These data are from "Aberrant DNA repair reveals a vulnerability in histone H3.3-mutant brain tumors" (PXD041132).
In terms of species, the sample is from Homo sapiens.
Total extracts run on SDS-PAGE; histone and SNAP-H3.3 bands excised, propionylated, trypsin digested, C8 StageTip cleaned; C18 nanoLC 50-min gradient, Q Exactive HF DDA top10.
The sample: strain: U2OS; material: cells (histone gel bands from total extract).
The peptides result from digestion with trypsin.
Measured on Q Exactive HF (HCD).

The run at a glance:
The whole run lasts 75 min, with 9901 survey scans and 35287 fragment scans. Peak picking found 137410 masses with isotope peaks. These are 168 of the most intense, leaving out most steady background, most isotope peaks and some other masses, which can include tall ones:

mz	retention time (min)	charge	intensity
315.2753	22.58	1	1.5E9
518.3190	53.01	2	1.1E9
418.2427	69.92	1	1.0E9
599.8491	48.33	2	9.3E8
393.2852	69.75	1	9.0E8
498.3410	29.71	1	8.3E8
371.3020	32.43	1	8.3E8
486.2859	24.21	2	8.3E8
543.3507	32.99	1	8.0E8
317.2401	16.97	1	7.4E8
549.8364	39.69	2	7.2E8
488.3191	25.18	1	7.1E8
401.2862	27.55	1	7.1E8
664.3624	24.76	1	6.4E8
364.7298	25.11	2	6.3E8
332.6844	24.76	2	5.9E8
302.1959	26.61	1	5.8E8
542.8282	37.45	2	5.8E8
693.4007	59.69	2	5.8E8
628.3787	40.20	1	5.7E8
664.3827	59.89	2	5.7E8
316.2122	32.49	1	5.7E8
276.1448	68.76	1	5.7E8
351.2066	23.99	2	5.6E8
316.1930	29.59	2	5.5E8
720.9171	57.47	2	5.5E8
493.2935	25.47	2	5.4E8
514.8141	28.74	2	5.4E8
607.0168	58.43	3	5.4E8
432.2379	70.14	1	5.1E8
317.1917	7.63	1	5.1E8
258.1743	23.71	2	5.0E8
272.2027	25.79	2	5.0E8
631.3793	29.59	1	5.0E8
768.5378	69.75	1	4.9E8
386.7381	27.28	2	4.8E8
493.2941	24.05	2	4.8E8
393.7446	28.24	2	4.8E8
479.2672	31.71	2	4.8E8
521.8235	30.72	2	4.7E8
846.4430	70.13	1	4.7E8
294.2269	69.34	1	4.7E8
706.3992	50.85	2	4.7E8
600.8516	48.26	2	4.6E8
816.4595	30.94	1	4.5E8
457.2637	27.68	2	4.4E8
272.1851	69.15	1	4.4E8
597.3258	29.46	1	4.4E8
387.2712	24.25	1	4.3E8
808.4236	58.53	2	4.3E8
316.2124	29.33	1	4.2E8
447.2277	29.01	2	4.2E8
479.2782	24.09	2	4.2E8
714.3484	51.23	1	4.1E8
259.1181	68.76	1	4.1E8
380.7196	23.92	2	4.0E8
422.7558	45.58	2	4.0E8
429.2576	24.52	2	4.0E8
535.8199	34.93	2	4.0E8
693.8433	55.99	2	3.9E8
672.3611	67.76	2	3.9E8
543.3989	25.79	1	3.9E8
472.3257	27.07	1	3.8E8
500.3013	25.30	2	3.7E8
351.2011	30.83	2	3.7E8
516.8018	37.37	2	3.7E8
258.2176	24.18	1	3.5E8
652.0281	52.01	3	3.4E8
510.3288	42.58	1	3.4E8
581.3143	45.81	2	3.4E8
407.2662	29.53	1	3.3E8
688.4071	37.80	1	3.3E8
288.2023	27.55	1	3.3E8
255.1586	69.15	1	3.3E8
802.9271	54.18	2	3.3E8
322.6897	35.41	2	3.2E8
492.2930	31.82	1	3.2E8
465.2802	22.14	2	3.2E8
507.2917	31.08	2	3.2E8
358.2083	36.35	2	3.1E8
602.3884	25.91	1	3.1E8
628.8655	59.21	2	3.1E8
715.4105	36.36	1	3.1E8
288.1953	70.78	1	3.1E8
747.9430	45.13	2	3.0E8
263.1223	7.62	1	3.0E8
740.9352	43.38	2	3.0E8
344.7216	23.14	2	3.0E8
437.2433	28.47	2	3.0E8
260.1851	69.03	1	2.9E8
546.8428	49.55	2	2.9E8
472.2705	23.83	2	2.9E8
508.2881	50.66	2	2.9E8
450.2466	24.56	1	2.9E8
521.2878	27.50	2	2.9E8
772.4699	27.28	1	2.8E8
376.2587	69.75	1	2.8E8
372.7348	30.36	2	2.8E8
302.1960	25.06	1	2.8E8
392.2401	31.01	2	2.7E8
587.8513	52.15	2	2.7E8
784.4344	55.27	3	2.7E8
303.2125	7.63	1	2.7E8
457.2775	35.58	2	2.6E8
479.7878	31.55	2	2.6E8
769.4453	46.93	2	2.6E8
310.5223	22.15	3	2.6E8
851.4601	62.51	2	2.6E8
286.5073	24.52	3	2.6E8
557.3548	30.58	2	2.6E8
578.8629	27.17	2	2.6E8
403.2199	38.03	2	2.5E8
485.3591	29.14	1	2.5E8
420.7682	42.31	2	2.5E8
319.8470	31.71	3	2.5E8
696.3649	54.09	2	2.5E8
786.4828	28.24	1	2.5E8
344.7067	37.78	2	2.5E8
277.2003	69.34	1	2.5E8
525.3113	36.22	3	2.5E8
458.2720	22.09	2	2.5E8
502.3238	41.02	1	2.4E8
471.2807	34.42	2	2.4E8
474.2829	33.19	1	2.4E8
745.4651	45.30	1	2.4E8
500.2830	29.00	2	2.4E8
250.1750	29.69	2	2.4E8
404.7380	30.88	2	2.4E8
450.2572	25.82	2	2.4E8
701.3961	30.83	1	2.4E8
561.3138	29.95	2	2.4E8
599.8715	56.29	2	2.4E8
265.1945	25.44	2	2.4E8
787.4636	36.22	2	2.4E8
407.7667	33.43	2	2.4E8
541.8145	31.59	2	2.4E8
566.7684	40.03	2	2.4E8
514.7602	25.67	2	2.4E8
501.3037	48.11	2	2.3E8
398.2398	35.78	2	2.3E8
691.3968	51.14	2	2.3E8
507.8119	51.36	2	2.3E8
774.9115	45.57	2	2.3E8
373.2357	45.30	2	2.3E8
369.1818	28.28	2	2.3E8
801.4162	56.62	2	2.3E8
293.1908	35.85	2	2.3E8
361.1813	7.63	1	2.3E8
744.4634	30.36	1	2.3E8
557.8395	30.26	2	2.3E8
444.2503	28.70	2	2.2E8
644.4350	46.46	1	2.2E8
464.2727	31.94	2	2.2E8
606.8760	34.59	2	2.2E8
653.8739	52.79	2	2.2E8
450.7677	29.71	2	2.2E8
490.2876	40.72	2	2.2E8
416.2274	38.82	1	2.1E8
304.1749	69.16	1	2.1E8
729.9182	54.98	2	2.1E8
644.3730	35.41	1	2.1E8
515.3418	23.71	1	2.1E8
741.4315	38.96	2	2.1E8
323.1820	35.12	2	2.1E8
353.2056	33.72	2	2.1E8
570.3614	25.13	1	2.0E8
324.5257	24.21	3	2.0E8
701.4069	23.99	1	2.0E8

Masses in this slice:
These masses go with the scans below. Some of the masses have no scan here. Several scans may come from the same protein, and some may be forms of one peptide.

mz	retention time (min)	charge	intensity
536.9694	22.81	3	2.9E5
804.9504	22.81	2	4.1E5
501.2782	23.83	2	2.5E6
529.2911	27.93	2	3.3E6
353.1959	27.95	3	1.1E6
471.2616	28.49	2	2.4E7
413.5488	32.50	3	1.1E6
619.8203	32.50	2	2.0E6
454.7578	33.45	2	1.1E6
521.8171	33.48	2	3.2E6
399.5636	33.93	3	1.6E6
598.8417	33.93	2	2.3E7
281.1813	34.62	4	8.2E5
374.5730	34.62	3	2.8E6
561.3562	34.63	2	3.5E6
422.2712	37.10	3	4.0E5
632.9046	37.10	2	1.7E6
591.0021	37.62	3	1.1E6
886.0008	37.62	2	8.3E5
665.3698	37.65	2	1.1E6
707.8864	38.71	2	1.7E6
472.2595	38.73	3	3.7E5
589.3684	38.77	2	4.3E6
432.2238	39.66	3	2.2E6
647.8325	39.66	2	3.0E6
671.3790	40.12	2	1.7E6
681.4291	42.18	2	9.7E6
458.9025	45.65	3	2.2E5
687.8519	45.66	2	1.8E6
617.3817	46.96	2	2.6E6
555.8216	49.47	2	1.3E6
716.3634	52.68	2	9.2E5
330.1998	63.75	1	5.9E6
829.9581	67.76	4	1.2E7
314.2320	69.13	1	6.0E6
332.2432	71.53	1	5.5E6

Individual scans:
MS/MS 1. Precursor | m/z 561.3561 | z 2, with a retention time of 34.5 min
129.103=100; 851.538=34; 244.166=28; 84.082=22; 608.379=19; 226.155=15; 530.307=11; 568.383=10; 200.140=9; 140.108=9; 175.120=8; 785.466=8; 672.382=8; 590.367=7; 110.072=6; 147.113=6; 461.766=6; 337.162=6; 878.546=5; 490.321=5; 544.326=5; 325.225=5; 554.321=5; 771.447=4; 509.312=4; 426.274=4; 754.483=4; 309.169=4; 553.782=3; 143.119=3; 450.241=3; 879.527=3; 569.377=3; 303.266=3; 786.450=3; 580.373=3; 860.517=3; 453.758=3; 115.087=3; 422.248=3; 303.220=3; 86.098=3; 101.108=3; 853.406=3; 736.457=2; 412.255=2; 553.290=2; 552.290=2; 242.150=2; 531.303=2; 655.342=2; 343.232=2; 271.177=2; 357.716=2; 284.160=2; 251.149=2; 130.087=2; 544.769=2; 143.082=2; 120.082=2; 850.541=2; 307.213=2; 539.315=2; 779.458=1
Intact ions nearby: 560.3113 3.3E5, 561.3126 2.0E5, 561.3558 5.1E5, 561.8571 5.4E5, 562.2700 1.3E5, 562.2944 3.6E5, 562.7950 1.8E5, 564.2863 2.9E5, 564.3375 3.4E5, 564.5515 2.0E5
Ions assigned: y1 +K (147.113) | y2 +P (244.166) | y3 +V (343.232) | y5 +PK (568.383) | y7 +SV (754.483) | y8 +P (851.538) | y8(2+) (426.274) | y9(2+) +K (490.321) | b2 +AA (143.082) | b3 +K (271.177) | b9 (878.546) | y1-H2O (129.103) | y1-NH3 (130.087) | y2-H2O (226.155) | y3-H2O (325.225) | a2 (115.087) | internal-PSV (284.160) | internal-KPSV (412.255) | internal-PSVPK (509.312) | internal-PSVPKV (608.379) | imm(K-NH3) (84.082) | imm(K) (101.108)
Peptide call: AAKPSVPKVPK
Confidence: 99%

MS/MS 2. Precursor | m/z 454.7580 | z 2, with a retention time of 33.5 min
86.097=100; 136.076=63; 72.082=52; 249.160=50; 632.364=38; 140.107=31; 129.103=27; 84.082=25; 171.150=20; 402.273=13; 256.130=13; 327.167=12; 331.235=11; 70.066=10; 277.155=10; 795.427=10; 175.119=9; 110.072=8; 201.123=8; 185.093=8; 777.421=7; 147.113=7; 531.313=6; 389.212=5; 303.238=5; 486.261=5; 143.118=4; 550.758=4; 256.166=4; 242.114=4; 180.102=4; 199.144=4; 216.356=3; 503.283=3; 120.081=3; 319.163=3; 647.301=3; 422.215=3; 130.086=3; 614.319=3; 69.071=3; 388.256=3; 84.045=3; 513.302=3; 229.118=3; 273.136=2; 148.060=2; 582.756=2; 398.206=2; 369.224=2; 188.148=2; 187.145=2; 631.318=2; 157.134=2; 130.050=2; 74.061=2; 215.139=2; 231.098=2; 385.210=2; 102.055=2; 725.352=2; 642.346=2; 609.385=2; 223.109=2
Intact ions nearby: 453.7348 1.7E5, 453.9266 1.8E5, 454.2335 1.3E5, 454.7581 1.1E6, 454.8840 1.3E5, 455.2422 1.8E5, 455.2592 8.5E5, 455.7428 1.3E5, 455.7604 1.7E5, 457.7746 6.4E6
Ions assigned: y1 +K (147.113) | y2 +K(+56.03) (331.235) | y3 +A (402.273) | y4 +E (531.313) | y5 +T (632.364) | y6 +Y (795.427) | b2 +IY (277.155) | y1-H2O (129.103) | y1-NH3 (130.086) | y4-H2O (513.302) | y6-H2O (777.421) | y6-H2O(2+) (389.212) | a2 (249.160) | internal-TE (231.098) | internal-AK(+56.03) (256.166) | internal-EAK(+56.03) (385.210) | internal-TEAK(+56.03) (486.261) | imm(T) (74.061) | imm(E-H2O) (84.045) | imm(K-NH3) (84.082) | imm(L/I) (86.097) | imm(E) (102.055) | imm(Y) (136.076)
Peptide call: IYTEAK(+56.03)K
Confidence: 90%

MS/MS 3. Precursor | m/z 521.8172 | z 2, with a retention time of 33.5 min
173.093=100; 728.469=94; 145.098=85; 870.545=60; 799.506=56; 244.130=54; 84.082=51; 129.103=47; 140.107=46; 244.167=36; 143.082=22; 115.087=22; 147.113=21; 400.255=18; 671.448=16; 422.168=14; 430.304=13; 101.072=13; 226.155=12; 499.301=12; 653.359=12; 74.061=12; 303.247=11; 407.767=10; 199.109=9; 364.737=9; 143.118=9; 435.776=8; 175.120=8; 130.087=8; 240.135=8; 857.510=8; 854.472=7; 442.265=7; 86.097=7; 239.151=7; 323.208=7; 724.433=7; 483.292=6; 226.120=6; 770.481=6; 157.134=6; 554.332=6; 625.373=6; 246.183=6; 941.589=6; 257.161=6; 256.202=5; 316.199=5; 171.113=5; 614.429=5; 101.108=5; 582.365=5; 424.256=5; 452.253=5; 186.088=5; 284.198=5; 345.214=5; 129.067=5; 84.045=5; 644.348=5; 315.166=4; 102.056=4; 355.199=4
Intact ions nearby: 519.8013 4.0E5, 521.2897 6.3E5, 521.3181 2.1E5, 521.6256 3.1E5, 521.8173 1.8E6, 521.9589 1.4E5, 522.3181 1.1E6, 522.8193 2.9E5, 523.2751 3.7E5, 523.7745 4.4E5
Ions assigned: y1 +K (147.113) | y2 +V (246.183) | y3 +K(+56.03) (430.304) | y4 +K(+56.03) (614.429) | y5 +G (671.448) | y6 +G (728.469) | y6(2+) (364.737) | y7 +A (799.506) | y7(2+) (400.255) | y8 +A (870.545) | y8(2+) (435.776) | y9 +A (941.589) | b2 +TA (173.093) | b3 +A (244.130) | b4 +A (315.166) | y1-H2O (129.103) | y1-NH3 (130.087) | b3-H2O (226.120) | a1 (74.061) | a2 (145.098) | internal-AG-CO (101.072) | internal-AA-CO (115.087) | internal-AG (129.067) | internal-AA (143.082) | internal-AGG (186.088) | internal-K(+56.03)V-CO (256.202) | internal-K(+56.03)V (284.198) | internal-GGK(+56.03)K(+56.03) (483.292) | imm(K-NH3) (84.082) | imm(K) (101.108)
Peptide call: TAAAGGK(+56.03)K(+56.03)VK
Confidence: 85%

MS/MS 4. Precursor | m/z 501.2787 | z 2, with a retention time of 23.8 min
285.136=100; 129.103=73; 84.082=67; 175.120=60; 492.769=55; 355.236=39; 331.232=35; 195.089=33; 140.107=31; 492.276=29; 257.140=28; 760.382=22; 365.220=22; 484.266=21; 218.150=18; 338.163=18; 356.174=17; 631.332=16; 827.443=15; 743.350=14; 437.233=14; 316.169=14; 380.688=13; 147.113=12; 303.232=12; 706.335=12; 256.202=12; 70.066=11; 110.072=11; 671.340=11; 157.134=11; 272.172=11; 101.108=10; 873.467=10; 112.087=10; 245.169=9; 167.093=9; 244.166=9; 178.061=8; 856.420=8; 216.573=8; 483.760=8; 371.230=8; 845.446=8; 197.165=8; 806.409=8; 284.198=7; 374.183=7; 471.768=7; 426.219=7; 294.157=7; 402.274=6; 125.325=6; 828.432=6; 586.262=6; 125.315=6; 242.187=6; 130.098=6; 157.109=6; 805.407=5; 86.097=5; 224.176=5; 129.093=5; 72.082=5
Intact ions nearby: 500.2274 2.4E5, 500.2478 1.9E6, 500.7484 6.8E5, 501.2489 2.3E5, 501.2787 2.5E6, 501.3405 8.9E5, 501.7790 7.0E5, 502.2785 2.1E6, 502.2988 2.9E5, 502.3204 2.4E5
Ions assigned: y1 +R (175.120) | y6 (631.332) | y6(2+) (316.169) | y7 +E (760.382) | y7(2+) (380.688) | y8 +L (873.467) | y8(2+) (437.233) | b2 +KL (242.187) | b3 +E (371.230) | b7 (671.340) | b8 +R (827.443) | y1-H2O (157.109) | y7-NH3 (743.350) | y8-NH3 (856.420) | b2-H2O (224.176) | a1 (101.108) | precursor-H2O(2+) (492.276) | precursor-NH3(2+) (492.769) | imm(K-NH3) (84.082) | imm(L/I) (86.097) | imm(R-NH3) (112.087)
Peptide call: KLEGGGERR
Confidence: 98%

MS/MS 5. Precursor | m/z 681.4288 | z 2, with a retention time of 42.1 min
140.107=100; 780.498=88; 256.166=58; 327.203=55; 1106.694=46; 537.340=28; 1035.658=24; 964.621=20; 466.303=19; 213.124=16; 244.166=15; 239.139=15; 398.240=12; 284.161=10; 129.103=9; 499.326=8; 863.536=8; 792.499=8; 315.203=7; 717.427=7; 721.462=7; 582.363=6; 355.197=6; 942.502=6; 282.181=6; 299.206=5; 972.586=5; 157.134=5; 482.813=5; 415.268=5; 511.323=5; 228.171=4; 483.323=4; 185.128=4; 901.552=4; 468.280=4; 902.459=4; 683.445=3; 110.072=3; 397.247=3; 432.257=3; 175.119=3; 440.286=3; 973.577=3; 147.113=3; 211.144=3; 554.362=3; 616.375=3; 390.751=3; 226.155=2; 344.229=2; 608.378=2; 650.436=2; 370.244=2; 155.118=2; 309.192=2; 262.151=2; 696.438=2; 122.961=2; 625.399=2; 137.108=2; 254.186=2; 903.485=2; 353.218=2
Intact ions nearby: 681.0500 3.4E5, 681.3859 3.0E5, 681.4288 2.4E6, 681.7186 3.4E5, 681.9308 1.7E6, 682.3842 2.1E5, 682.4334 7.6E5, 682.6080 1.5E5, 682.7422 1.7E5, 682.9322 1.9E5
Relative to scan 1, this peptide measures about 240.15 Da heavier. Recurring here: scan 1's y1 and y2. Moved by the same mass: that scan's b3 to 511.323 (b4 here).
Ions assigned: y1 +K (147.113) | y2 +P (244.166) | y9 (1035.658) | y10 +A (1106.694) | b2 +K(+56.03)A (256.166) | b3 +A (327.203) | b4 +K(+56.03) (511.323) | b5 +P (608.378) | y1-H2O (129.103) | y2-H2O (226.155) | b2-NH3 (239.139) | b3-H2O (309.192) | a1 (157.134) | a2 (228.171) | a3 (299.206) | internal-PSV (284.161) | internal-AK(+56.03)P (353.218) | internal-K(+56.03)PSV (468.280)
Peptide call: K(+56.03)AAK(+56.03)PSVPKVPK
Confidence: 80%
Also possible: K(+56.03)AAKPSVPK(+56.03)VPK, probability 10%
The fragments leave the site open.

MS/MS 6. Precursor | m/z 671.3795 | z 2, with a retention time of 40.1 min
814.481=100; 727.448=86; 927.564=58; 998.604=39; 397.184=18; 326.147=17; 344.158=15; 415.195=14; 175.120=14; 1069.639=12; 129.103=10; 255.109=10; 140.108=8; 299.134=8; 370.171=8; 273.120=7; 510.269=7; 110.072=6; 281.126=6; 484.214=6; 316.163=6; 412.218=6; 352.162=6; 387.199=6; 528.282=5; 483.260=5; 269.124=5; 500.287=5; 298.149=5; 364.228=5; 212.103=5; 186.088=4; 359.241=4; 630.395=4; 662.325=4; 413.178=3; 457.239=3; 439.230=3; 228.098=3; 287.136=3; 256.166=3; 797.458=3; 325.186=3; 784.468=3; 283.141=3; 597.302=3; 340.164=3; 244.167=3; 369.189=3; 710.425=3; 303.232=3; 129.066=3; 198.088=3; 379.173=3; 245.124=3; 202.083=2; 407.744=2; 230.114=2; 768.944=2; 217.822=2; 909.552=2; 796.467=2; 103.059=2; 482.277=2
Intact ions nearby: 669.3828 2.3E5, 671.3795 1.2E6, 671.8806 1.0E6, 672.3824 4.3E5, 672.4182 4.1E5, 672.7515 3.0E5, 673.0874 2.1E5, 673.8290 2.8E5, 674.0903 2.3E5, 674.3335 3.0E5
Ions assigned: y1 +R (175.120) | y2 +K(+56.03) (359.241) | y4 +SK(+56.03) (630.395) | y5 +P (727.448) | y6 +S (814.481) | y6(2+) (407.744) | y7 +L (927.564) | y8 +A (998.604) | y9 +A (1069.639) | b2 +AG (129.066) | b3 +G (186.088) | b4 +S (273.120) | b5 +A (344.158) | b6 +A (415.195) | b7 +L (528.282) | y5-NH3 (710.425) | y6-H2O (796.467) | y6-NH3 (797.458) | y7-H2O (909.552) | b4-H2O (255.109) | b5-H2O (326.147) | b6-H2O (397.184) | b7-H2O (510.269) | b8-H2O (597.302) | b11-H2O(2+) (483.260) | a4 (245.124) | a5 (316.163) | a6 (387.199) | a7 (500.287) | internal-GGS (202.083) | internal-SAA-H2O (212.103) | internal-SAA (230.114) | internal-AAL (256.166) | internal-GSAA (287.136)
Peptide call: AGGSAALSPSK(+56.03)K(+56.03)R
Confidence: 90%

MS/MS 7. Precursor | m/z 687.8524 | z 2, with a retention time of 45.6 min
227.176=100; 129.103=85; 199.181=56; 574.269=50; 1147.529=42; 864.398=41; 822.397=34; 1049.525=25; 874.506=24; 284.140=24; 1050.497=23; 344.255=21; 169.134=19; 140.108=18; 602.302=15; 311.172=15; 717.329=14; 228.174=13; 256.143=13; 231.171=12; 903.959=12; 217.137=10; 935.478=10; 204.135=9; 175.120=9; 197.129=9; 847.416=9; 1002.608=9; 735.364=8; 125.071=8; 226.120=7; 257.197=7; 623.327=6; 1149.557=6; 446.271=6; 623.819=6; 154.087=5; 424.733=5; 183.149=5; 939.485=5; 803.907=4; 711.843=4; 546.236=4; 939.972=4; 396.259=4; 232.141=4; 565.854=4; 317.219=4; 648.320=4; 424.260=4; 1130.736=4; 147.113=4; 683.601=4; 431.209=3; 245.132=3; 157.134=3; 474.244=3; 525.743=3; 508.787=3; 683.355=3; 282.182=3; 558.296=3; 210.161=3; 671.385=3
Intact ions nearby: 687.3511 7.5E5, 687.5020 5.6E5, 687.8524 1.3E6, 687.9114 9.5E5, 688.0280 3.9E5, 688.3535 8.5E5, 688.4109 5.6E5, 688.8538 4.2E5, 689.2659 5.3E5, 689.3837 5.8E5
Ions assigned: y1 +R (175.120) | y2 +G (232.141) | y4 +QN (474.244) | y5 +Q (602.302) | y6 +D (717.329) | y7 +F (864.398) | y8(2+) +W (525.743) | y9 +P (1147.529) | y9(2+) (574.269) | b2 +KV (228.174) | b2-H2O (210.161) | internal-PWF (431.209) | internal-PWFD (546.236)
Peptide call: KVPWFDQQNGR
Confidence: 99%

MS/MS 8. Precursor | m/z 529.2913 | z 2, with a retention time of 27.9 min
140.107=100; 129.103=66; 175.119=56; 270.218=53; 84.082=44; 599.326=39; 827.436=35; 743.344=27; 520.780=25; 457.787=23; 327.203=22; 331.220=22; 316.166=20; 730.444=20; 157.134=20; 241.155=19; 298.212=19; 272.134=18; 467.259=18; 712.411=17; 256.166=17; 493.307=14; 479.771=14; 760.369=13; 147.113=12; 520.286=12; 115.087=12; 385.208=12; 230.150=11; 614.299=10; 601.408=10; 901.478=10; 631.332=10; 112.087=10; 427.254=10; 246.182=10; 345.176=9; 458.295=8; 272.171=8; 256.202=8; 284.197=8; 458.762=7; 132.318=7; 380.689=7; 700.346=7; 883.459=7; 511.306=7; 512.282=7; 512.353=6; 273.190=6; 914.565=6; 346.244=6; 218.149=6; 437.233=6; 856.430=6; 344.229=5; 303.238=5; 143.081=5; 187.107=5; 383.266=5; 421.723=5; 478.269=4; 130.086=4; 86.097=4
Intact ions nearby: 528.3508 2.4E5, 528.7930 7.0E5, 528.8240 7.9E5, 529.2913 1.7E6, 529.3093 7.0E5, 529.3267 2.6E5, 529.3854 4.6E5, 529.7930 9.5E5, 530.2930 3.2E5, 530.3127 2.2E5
Relative to scan 4, this peptide measures about 56.03 Da heavier. Shared peaks include scan 4's y1, y6, y6(2+), y7, y7(2+) and y8(2+). Moved by the same mass: scan 4's b2 to 298.212, b3 to 427.254, b8 to 883.459.
Ions assigned: y1 +R (175.119) | y2 +R (331.220) | y6 (631.332) | y6(2+) (316.166) | y7 +E (760.369) | y7(2+) (380.689) | y8(2+) +L (437.233) | b2 +K(+56.03)L (298.212) | b3 +E (427.254) | b8 (883.459) | y6-NH3 (614.299) | y7-NH3 (743.344) | y8-NH3 (856.430) | a1 (157.134) | a2 (270.218) | precursor-H2O(2+) (520.286) | precursor-NH3(2+) (520.780) | imm(L/I) (86.097) | imm(R-NH3) (112.087)
Peptide call: K(+56.03)LEGGGERR
Confidence: 90%

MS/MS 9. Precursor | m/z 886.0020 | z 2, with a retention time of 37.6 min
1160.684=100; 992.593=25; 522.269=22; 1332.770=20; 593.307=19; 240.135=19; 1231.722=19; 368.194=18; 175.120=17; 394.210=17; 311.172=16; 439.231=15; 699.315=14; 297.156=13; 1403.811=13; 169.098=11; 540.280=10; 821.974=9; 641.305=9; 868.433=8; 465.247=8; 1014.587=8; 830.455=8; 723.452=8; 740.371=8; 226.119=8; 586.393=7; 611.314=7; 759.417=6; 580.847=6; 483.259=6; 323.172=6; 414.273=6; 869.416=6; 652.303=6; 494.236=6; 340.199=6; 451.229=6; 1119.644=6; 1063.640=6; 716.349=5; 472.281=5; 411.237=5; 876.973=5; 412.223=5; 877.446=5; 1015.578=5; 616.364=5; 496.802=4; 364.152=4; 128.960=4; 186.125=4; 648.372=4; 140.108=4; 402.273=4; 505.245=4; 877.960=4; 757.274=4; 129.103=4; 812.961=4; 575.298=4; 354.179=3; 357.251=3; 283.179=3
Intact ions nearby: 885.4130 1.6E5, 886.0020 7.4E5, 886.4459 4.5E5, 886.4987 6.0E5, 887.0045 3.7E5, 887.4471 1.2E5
Ions assigned: y3 +AK(+56.03)K (402.273) | y4 +K(+56.03) (586.393) | y5 +H (723.452) | y8 +PTA (992.593) | y9 +A (1063.640) | y10 +P (1160.684) | y10(2+) (580.847) | y11 +A (1231.722) | y11(2+) (616.364) | y12 +T (1332.770) | y13 +A (1403.811) | y16(2+) +PAA (821.974) | b3 +GAP (226.119) | b4 +A (297.156) | b5 +A (368.194) | b6 +A (439.231) | b7 +T (540.280) | b8 +A (611.314) | b14(2+) (593.307) | y1-H2O (129.103) | y16-H2O(2+) (812.961) | b7-H2O (522.269) | a5 (340.199) | a6 (411.237) | internal-AP (169.098) | internal-APA (240.135) | internal-APAA (311.172) | internal-PAAAT (412.223) | internal-PAAATA (483.259) | internal-PAPTAH (575.298)
Peptide call: GAPAAATAPAPTAHK(+56.03)AK(+56.03)K
Confidence: 85%

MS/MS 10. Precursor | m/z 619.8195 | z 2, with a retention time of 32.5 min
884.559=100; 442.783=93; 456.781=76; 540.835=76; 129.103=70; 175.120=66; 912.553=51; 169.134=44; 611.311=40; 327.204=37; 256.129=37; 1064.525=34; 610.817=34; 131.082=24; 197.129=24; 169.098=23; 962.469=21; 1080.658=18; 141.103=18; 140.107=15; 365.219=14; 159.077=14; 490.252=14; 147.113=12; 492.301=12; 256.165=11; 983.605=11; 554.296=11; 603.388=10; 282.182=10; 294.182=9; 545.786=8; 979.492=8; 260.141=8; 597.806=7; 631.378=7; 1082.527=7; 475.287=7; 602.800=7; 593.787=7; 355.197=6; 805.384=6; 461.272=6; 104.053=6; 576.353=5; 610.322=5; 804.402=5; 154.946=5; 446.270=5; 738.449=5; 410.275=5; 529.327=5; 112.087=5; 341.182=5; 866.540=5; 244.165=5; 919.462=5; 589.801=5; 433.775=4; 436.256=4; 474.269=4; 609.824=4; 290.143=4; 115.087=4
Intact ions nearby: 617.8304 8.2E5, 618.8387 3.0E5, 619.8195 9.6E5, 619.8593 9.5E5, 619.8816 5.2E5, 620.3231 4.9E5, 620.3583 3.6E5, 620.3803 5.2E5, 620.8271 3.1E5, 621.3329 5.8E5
Ions assigned: y1 +R (175.120) | y2 +D (290.143) | y8 (979.492) | y8(2+) (490.252) | y9(2+) +K (554.296) | b2 +MK (260.141) | b9 (1064.525) | y6-NH3 (804.402) | y8-NH3 (962.469) | y9-NH3(2+) (545.786) | precursor-H2O(2+) (610.817) | precursor-NH3(2+) (611.311) | imm(M) (104.053) | imm(R-NH3) (112.087)
Peptide call: MKGTFVERDR
Confidence: 90%

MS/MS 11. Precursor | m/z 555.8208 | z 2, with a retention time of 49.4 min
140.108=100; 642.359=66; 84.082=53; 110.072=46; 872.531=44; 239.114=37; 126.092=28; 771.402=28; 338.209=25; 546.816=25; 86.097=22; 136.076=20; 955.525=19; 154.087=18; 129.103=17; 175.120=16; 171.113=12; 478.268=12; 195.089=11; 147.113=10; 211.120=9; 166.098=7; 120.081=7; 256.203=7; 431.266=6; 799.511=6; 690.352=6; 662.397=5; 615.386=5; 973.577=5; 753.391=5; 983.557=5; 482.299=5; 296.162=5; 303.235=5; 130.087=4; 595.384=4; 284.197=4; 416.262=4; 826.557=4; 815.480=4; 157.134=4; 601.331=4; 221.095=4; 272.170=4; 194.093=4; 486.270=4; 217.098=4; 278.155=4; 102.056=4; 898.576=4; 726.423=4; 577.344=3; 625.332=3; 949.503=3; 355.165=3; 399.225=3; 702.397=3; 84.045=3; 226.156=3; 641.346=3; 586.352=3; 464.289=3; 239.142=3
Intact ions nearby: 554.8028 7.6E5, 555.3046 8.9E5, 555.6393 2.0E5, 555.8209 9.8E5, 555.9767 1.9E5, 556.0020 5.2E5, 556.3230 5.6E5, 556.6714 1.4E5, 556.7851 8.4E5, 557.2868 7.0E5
Ions assigned: y1 +K (147.113) | y2 +M (278.155) | y5 +SK(+56.03)L (662.397) | y7 +PL (872.531) | y8 +T (973.577) | b2 +HT (239.114) | y1-H2O (129.103) | y1-NH3 (130.087) | b6-H2O (702.397) | b7-H2O (815.480) | a2 (211.120) | precursor-H2O(2+) (546.816) | internal-TPLS (399.225) | internal-PLSK(+56.03) (482.299) | internal-PLSK(+56.03)L (595.384) | internal-PLSK(+56.03)LM (726.423) | imm(K-NH3) (84.082) | imm(L/I) (86.097) | imm(H) (110.072)
Peptide call: HTPLSK(+56.03)LMK
Confidence: 90%

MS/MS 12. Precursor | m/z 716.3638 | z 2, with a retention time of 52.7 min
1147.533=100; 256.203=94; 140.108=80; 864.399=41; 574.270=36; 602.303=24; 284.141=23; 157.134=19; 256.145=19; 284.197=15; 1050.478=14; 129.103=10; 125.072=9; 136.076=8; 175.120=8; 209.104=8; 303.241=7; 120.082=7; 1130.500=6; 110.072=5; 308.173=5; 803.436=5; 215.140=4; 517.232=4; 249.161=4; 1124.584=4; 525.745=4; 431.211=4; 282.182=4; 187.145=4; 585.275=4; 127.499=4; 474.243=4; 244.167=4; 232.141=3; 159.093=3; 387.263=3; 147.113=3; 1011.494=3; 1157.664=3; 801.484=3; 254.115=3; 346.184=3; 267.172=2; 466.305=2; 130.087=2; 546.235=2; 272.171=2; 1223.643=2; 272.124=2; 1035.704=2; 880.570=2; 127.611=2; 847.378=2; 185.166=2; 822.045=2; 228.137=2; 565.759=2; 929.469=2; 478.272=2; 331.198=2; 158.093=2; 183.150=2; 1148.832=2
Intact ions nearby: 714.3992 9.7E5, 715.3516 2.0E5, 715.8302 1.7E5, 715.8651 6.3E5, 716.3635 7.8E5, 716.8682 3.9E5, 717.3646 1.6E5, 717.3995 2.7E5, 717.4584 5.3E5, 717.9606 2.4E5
Ions assigned: y1 +R (175.120) | y2 +G (232.141) | y3 +N (346.184) | y4 +Q (474.243) | y5 +Q (602.303) | y7 +FD (864.399) | y8 +W (1050.478) | y8(2+) (525.745) | y9 +P (1147.533) | y9(2+) (574.270) | b2 +K(+56.03)V (284.197) | y1-NH3 (158.093) | y5-NH3 (585.275) | y7-NH3 (847.378) | y8-NH3(2+) (517.232) | y9-NH3 (1130.500) | y9-NH3(2+) (565.759) | b2-NH3 (267.172) | a1 (157.134) | a2 (256.203) | internal-PW-CO (256.145) | internal-PW (284.141) | internal-PWF (431.211) | internal-PWFD (546.235) | imm(F) (120.082) | imm(W) (159.093)
Peptide call: K(+56.03)VPWFDQQNGR picked at isotope +1
Confidence: 75%

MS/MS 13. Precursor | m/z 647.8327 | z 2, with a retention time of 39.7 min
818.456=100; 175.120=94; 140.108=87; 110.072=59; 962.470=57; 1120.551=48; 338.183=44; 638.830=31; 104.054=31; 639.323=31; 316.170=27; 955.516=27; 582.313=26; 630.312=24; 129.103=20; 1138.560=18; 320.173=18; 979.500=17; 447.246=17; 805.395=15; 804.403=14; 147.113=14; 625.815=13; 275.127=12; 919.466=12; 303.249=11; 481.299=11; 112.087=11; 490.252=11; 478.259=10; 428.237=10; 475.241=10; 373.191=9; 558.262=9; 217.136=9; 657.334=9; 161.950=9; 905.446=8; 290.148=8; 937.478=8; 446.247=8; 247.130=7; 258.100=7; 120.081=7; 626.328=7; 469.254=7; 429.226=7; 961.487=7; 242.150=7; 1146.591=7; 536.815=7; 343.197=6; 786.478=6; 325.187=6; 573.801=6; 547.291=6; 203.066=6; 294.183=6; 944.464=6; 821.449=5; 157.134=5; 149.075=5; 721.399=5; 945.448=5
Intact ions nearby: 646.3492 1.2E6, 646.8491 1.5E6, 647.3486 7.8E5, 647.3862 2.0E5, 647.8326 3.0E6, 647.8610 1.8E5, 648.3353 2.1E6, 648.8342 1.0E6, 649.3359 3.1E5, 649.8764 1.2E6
Against scan 10, the neutral mass is about 56.03 Da heavier. Shared peaks include scan 10's y1, y2, y8 and y8(2+). Moved by the same mass, divided by the ion's charge: scan 10's b2 to 316.170, b9 to 1120.551, y9(2+) to 582.313.
Ions assigned: y1 +R (175.120) | y2 +D (290.148) | y3 +R (446.247) | y8 (979.500) | y8(2+) (490.252) | y9(2+) +K(+56.03) (582.313) | b2 +MK(+56.03) (316.170) | b3 +G (373.191) | b9 (1120.551) | y3-H2O (428.237) | y3-NH3 (429.226) | y4-NH3 (558.262) | y5-NH3 (657.334) | y6-NH3 (804.403) | y7-NH3 (905.446) | y8-H2O (961.487) | y8-NH3 (962.470) | y9-NH3 (1146.591) | y9-NH3(2+) (573.801) | precursor-H2O(2+) (638.830) | precursor-NH3(2+) (639.323) | internal-K(+56.03)G (242.150) | internal-K(+56.03)GT-H2O (325.187) | internal-K(+56.03)GT (343.197) | imm(M) (104.054) | imm(R-NH3) (112.087) | imm(F) (120.081)
Peptide call: MK(+56.03)GTFVERDR
Confidence: 90%

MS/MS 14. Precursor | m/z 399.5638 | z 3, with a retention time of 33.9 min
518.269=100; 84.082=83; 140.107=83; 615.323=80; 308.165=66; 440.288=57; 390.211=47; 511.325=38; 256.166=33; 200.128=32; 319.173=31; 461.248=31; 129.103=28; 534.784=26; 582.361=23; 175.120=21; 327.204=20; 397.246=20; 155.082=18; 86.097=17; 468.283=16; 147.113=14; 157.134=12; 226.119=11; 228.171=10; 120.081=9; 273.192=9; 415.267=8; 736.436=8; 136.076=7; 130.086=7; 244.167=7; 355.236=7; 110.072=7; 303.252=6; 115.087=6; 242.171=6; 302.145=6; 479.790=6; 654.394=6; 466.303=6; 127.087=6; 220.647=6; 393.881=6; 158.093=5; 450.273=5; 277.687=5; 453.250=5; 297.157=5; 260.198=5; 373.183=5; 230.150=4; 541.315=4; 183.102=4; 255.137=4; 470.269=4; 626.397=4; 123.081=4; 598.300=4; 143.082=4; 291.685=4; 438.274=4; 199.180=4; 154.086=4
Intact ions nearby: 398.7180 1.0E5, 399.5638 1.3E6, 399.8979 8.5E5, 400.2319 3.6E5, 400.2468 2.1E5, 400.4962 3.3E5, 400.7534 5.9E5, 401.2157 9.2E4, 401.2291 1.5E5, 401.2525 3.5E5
Ions assigned: y1 +R (175.120) | y3 +GS (319.173) | y4 +A (390.211) | y5 +A (461.248) | y6 +G (518.269) | y7 +P (615.323) | y7(2+) (308.165) | b2 +AK(+56.03) (256.166) | b3 +K(+56.03) (440.288) | b3(2+) (220.647) | b4 +A (511.325) | b5 +A (582.361) | b5(2+) (291.685) | b7 +PG (736.436) | y1-NH3 (158.093) | y3-NH3 (302.145) | y4-NH3 (373.183) | y7-NH3 (598.300) | a2 (228.171) | internal-AA-CO (115.087) | internal-PG-CO (127.087) | internal-AA (143.082) | internal-PG (155.082) | internal-APG (226.119) | internal-AAPG (297.157) | internal-K(+56.03)AA (327.204)
Peptide call: AK(+56.03)K(+56.03)AAPGAAGSR
Confidence: 85%

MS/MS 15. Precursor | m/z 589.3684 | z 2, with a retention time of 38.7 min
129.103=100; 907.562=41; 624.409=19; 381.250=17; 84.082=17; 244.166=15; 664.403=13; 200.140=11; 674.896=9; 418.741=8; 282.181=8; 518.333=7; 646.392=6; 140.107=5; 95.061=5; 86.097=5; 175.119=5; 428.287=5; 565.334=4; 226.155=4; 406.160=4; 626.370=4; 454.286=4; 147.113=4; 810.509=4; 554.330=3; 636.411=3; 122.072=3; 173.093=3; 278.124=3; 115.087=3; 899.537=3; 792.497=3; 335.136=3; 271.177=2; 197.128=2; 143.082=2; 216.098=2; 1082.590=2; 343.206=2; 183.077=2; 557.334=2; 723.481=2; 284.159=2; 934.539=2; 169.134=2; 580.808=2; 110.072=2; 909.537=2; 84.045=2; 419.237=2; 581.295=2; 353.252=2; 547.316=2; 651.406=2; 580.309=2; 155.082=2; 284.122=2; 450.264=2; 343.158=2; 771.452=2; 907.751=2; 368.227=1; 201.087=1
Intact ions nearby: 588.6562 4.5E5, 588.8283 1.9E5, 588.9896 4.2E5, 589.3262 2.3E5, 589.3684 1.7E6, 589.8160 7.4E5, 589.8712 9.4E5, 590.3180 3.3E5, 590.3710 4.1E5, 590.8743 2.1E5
Against scan 1, this peptide measures about 56.02 Da heavier. Recurring here: that scan's b2, b3, y1 and y2. Shifted by that mass, divided by the ion's charge: scan 1's y5 to 624.409, y7 to 810.509, y8 to 907.562, y8(2+) to 454.286, y9(2+) to 518.333.
Ions assigned: y1 +K (147.113) | y2 +P (244.166) | y5 +PK(+56.03)V (624.409) | y6 +V (723.481) | y7 +S (810.509) | y8 +P (907.562) | y8(2+) (454.286) | y9(2+) +K (518.333) | b2 +AA (143.082) | b3 +K (271.177) | b4 +P (368.227) | b6 +SV (554.330) | y1-H2O (129.103) | y2-H2O (226.155) | y7-H2O (792.497) | a2 (115.087) | internal-PSV (284.159) | internal-VPK(+56.03) (381.250) | internal-PSVPK(+56.03) (565.334) | internal-PSVPK(+56.03)V (664.403) | imm(K-NH3) (84.082)
Peptide call: AAKPSVPK(+56.03)VPK
Confidence: 80%

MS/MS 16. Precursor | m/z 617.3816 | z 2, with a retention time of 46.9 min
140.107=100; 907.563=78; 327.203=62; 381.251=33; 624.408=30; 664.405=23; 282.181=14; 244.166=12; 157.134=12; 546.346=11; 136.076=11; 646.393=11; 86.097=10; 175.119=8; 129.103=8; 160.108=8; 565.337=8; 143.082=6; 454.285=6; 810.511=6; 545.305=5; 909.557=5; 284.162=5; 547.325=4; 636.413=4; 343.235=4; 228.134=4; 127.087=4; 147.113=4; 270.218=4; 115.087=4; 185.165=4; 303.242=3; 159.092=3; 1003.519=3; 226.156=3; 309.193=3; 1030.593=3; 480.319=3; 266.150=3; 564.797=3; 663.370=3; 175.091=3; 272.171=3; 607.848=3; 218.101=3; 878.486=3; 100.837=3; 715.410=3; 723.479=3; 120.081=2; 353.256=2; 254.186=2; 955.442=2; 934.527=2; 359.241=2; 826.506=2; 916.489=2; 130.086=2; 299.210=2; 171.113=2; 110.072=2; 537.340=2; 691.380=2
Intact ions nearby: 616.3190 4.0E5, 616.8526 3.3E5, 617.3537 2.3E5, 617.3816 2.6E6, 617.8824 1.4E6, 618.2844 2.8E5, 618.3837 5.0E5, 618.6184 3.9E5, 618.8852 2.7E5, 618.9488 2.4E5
Compared with scan 1, this peptide measures about 112.05 Da heavier. Recurring here: scan 1's b2, y1, y2 and y3. Moved by the same mass, divided by the ion's charge: that scan's y9(2+) to 546.346.
Ions assigned: y1 +K (147.113) | y2 +P (244.166) | y3 +V (343.235) | y5 +PK(+56.03) (624.408) | y6 +V (723.479) | y7 +S (810.511) | y8 +P (907.563) | y8(2+) (454.285) | y9(2+) +K(+56.03) (546.346) | b2 +AA (143.082) | b3 +K(+56.03) (327.203) | y1-H2O (129.103) | y1-NH3 (130.086) | y2-H2O (226.156) | y9-H2O(2+) (537.340) | b3-H2O (309.193) | a2 (115.087) | a3 (299.210) | internal-PSV-H2O (266.150) | internal-PSV (284.162) | internal-VPK(+56.03) (381.251) | internal-VPK(+56.03)V (480.319) | internal-PSVPK(+56.03) (565.337) | internal-PSVPK(+56.03)V (664.405)
Peptide call: AAK(+56.03)PSVPK(+56.03)VPK
Confidence: 90%

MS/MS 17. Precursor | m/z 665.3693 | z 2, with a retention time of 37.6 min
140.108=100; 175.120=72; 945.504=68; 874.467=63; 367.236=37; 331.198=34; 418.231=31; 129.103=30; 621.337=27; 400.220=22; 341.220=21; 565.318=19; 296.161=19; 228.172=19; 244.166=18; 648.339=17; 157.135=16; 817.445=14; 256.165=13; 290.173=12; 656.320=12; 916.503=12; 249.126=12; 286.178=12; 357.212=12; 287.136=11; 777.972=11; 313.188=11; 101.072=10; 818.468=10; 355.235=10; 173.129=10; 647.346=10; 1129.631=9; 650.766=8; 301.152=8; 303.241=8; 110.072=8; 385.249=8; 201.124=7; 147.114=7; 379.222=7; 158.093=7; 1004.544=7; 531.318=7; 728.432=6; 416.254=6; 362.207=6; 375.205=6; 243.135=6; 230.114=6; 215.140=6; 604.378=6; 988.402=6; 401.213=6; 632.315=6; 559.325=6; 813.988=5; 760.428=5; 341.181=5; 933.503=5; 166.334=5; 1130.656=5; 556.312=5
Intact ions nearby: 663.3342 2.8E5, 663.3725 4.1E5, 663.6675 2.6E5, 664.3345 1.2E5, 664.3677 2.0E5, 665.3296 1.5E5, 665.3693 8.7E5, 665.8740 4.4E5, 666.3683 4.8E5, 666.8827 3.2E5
Ions assigned: y1 +K (147.114) | y3 +PS (331.198) | y4 +S (418.231) | y5 +L (531.318) | y8 +SAA (760.428) | y9 +G (817.445) | y10 +G (874.467) | y11 +A (945.504) | y12 +K(+56.03) (1129.631) | y12(2+) (565.318) | b2 +VT (201.124) | b3 +K(+56.03) (385.249) | b9(2+) (400.220) | y1-H2O (129.103) | y3-H2O (313.188) | y12-H2O(2+) (556.312) | b3-H2O (367.236) | a2 (173.129) | internal-SAA (230.114) | internal-AAL (256.165) | internal-GSAA (287.136) | internal-TK(+56.03)A (357.212)
Peptide call: VTK(+56.03)AGGSAALSPSK
Confidence: 90%

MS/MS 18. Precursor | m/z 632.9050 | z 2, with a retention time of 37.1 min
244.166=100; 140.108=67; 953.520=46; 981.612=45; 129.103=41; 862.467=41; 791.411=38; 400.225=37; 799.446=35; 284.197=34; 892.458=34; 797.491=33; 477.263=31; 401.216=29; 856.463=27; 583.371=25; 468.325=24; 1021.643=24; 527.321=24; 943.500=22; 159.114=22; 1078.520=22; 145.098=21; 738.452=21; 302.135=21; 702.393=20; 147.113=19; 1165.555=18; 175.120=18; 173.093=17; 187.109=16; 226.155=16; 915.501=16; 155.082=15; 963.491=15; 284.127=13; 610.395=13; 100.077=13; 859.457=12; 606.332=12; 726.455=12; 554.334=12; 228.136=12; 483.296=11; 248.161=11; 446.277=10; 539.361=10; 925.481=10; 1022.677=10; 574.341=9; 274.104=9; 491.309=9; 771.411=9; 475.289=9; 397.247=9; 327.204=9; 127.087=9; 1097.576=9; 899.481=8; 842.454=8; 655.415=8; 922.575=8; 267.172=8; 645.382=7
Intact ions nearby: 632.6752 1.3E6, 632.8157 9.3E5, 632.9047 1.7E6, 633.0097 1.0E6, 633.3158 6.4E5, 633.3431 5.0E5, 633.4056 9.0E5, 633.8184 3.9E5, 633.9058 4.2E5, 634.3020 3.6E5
Ions assigned: y1 +K (147.113) | y2 +P (244.166) | y5 +PSV (527.321) | y6 +K (655.415) | y7 +A (726.455) | y8 +A (797.491) | y9 +K(+56.03) (981.612) | y9(2+) (491.309) | y10(2+) +K(+56.03) (583.371) | b2 +VK(+56.03) (284.197) | b3 +K(+56.03) (468.325) | b4 +A (539.361) | b5 +A (610.395) | b8 +KPS (922.575) | b9 +V (1021.643) | y1-H2O (129.103) | y2-H2O (226.155) | b2-NH3 (267.172) | internal-K(+56.03)AA (327.204)
Peptide call: VK(+56.03)K(+56.03)AAKPSVPK
Confidence: 90%

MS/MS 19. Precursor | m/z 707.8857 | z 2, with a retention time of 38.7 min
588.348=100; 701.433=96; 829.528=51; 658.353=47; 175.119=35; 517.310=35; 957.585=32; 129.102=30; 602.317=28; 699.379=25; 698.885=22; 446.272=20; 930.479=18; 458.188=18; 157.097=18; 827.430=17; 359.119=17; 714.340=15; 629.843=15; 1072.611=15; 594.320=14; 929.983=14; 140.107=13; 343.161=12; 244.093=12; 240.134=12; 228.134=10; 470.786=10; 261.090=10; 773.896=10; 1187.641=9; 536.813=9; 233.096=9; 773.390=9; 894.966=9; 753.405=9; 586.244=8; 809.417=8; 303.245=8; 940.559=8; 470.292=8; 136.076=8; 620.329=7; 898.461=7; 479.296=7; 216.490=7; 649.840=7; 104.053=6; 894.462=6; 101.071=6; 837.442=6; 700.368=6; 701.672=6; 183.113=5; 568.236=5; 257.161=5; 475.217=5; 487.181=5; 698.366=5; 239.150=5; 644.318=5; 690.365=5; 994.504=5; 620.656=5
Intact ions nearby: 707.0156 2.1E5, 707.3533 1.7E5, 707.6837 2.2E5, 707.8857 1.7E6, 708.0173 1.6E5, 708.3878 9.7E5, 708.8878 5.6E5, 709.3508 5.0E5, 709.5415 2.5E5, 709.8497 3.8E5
Ions assigned: y1 +R (175.119) | y4 +GTL (446.272) | y5 +A (517.310) | y6 +A (588.348) | y7 +I (701.433) | y8 +K (829.528) | y9 +Q (957.585) | y9(2+) (479.296) | y10 +D (1072.611) | y10(2+) (536.813) | y11 +D (1187.641) | y11(2+) (594.320) | y12(2+) +A (629.843) | y13(2+) +G (658.353) | b2 +VG (157.097) | b3 +A (228.134) | b4 +D (343.161) | b5 +D (458.188) | b6 +Q (586.244) | b7 +K (714.340) | b8 +I (827.430) | b9 +A (898.461) | y9-NH3 (940.559) | y9-H2O(2+) (470.292) | y9-NH3(2+) (470.786) | y13-NH3(2+) (649.840) | b6-H2O (568.236) | b8-H2O (809.417) | a2 (129.102) | precursor-H2O(2+) (698.885) | precursor-NH3(2+) (699.379) | internal-DQ (244.093) | internal-QK (257.161) | internal-DDQ (359.119) | imm(Q) (101.071)
Peptide call: VGADDQKIAAGTLR
Confidence: 99%

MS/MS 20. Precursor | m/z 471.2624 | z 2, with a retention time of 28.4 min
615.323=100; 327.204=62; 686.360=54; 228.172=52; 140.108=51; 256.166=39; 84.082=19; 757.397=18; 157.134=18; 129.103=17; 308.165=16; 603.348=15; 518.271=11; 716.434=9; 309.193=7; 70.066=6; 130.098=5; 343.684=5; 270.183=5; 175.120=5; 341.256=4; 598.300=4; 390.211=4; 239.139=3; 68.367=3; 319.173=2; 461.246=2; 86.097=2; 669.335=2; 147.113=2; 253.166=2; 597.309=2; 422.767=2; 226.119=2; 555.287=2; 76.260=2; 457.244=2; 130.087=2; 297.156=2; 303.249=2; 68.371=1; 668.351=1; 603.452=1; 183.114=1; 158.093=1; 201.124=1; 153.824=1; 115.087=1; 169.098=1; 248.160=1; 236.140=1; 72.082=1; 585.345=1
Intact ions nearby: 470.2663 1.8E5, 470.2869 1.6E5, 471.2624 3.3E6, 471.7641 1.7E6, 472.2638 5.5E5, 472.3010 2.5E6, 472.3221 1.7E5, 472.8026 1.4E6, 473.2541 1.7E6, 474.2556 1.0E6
Relative to scan 14, this peptide measures about 255.16 Da lighter. Shared peaks include scan 14's y1, y3, y4, y5, y6, y7 and y7(2+). Moved by the same mass: scan 14's b4 to 256.166 (b2 here), b5 to 327.204 (b3 here).
Ions assigned: y1 +R (175.120) | y3 +GS (319.173) | y4 +A (390.211) | y5 +A (461.246) | y6 +G (518.271) | y7 +P (615.323) | y7(2+) (308.165) | y8 +A (686.360) | y8(2+) (343.684) | y9 +A (757.397) | b2 +K(+56.03)A (256.166) | b3 +A (327.204) | y1-NH3 (158.093) | y7-H2O (597.309) | y7-NH3 (598.300) | y8-H2O (668.351) | y8-NH3 (669.335) | b2-NH3 (239.139) | b3-H2O (309.193) | a1 (157.134) | a2 (228.172) | internal-AP (169.098) | internal-APG (226.119) | internal-AAPG (297.156) | imm(P) (70.066)
Peptide call: K(+56.03)AAPGAAGSR
Confidence: 85%

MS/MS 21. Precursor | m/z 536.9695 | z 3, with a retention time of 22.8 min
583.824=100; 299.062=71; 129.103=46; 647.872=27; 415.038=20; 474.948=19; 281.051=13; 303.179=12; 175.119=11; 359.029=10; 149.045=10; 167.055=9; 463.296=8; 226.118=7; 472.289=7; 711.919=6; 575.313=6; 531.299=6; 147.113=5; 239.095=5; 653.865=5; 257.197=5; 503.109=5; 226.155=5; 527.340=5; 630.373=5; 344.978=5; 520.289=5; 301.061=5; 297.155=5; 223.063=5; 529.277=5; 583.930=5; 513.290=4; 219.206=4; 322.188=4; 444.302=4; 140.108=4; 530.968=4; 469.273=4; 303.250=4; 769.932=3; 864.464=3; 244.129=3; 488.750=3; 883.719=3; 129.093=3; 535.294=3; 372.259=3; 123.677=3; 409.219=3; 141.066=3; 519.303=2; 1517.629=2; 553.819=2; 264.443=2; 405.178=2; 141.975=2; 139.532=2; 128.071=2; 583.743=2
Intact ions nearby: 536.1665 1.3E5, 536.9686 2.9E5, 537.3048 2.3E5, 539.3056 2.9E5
Ions assigned: y1 +R (175.119) | y2 +Q (303.179) | y4 +PE (529.277) | y9(2+) (535.294) | y10(2+) +P (583.824) | y11(2+) +K (647.872) | y12(2+) +K (711.919) | y12(3+) (474.948) | y13(3+) +D (513.290) | b12(2+) (653.865) | y10-NH3(2+) (575.313) | b3-H2O (297.155) | precursor-H2O(3+) (530.968) | precursor-NH3(3+) (531.299)
Peptide call: ADKKPARGQKPEQR
Confidence: 99%

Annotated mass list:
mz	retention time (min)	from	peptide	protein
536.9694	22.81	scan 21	ADKKPARGQKPEQR	H1-10
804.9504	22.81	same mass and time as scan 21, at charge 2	ADKKPARGQKPEQR	H1-10
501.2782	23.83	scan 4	KLEGGGERR	H1-10
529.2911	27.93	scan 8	K(+56.03)LEGGGERR	H1-10
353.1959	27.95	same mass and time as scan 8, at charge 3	K(+56.03)LEGGGERR	H1-10
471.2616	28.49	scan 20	K(+56.03)AAPGAAGSR	H1-10
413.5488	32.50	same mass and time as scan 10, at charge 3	MKGTFVERDR	SNRPA
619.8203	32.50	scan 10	MKGTFVERDR	SNRPA
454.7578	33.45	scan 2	IYTEAK(+56.03)K	H1-10
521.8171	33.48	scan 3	TAAAGGK(+56.03)K(+56.03)VK	H1-10
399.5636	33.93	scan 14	AK(+56.03)K(+56.03)AAPGAAGSR	H1-10
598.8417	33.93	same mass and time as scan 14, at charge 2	AK(+56.03)K(+56.03)AAPGAAGSR	H1-10
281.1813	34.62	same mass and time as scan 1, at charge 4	AAKPSVPKVPK	H1-10
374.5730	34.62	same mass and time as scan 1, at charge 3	AAKPSVPKVPK	H1-10
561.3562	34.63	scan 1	AAKPSVPKVPK	H1-10
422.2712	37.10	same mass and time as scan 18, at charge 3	VK(+56.03)K(+56.03)AAKPSVPK	H1-10
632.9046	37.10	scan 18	VK(+56.03)K(+56.03)AAKPSVPK	H1-10
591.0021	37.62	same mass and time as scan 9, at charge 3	GAPAAATAPAPTAHK(+56.03)AK(+56.03)K	H1-10
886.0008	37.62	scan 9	GAPAAATAPAPTAHK(+56.03)AK(+56.03)K	H1-10
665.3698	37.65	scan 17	VTK(+56.03)AGGSAALSPSK	H1-10
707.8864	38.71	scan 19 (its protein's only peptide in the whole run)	VGADDQKIAAGTLR	DPH5 (rests on one peptide)
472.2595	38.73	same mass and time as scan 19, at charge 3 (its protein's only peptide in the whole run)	VGADDQKIAAGTLR	DPH5 (rests on one peptide)
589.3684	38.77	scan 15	AAKPSVPK(+56.03)VPK (uncertain)	H1-10, if the peptide is right
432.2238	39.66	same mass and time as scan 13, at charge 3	MK(+56.03)GTFVERDR	SNRPA
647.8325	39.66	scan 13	MK(+56.03)GTFVERDR	SNRPA
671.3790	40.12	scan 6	AGGSAALSPSK(+56.03)K(+56.03)R	H1-10
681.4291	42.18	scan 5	K(+56.03)AAK(+56.03)PSVPKVPK (site uncertain)	H1-10
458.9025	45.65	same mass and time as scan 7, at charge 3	KVPWFDQQNGR	H1-10
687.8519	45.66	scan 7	KVPWFDQQNGR	H1-10
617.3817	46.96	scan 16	AAK(+56.03)PSVPK(+56.03)VPK	H1-10
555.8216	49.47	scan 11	HTPLSK(+56.03)LMK	SUMO2 (or a close relative)
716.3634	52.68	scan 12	K(+56.03)VPWFDQQNGR picked at isotope +1 (uncertain)	H1-10, if the peptide is right
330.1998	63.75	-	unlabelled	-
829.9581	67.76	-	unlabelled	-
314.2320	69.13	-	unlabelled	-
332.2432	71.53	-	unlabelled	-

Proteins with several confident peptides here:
- Scans 1, 2, 3, 4, 5, 6, 7, 8, 9, 14, 16, 17, 18, 20 and 21: 13 peptides of Histone H1.10 (H1-10, Q92522). These scans cover residues 21-36, 70-86, 120-155, 157-170 and 189-210 of its 213 residues. Scans 12 and 15 may belong here too.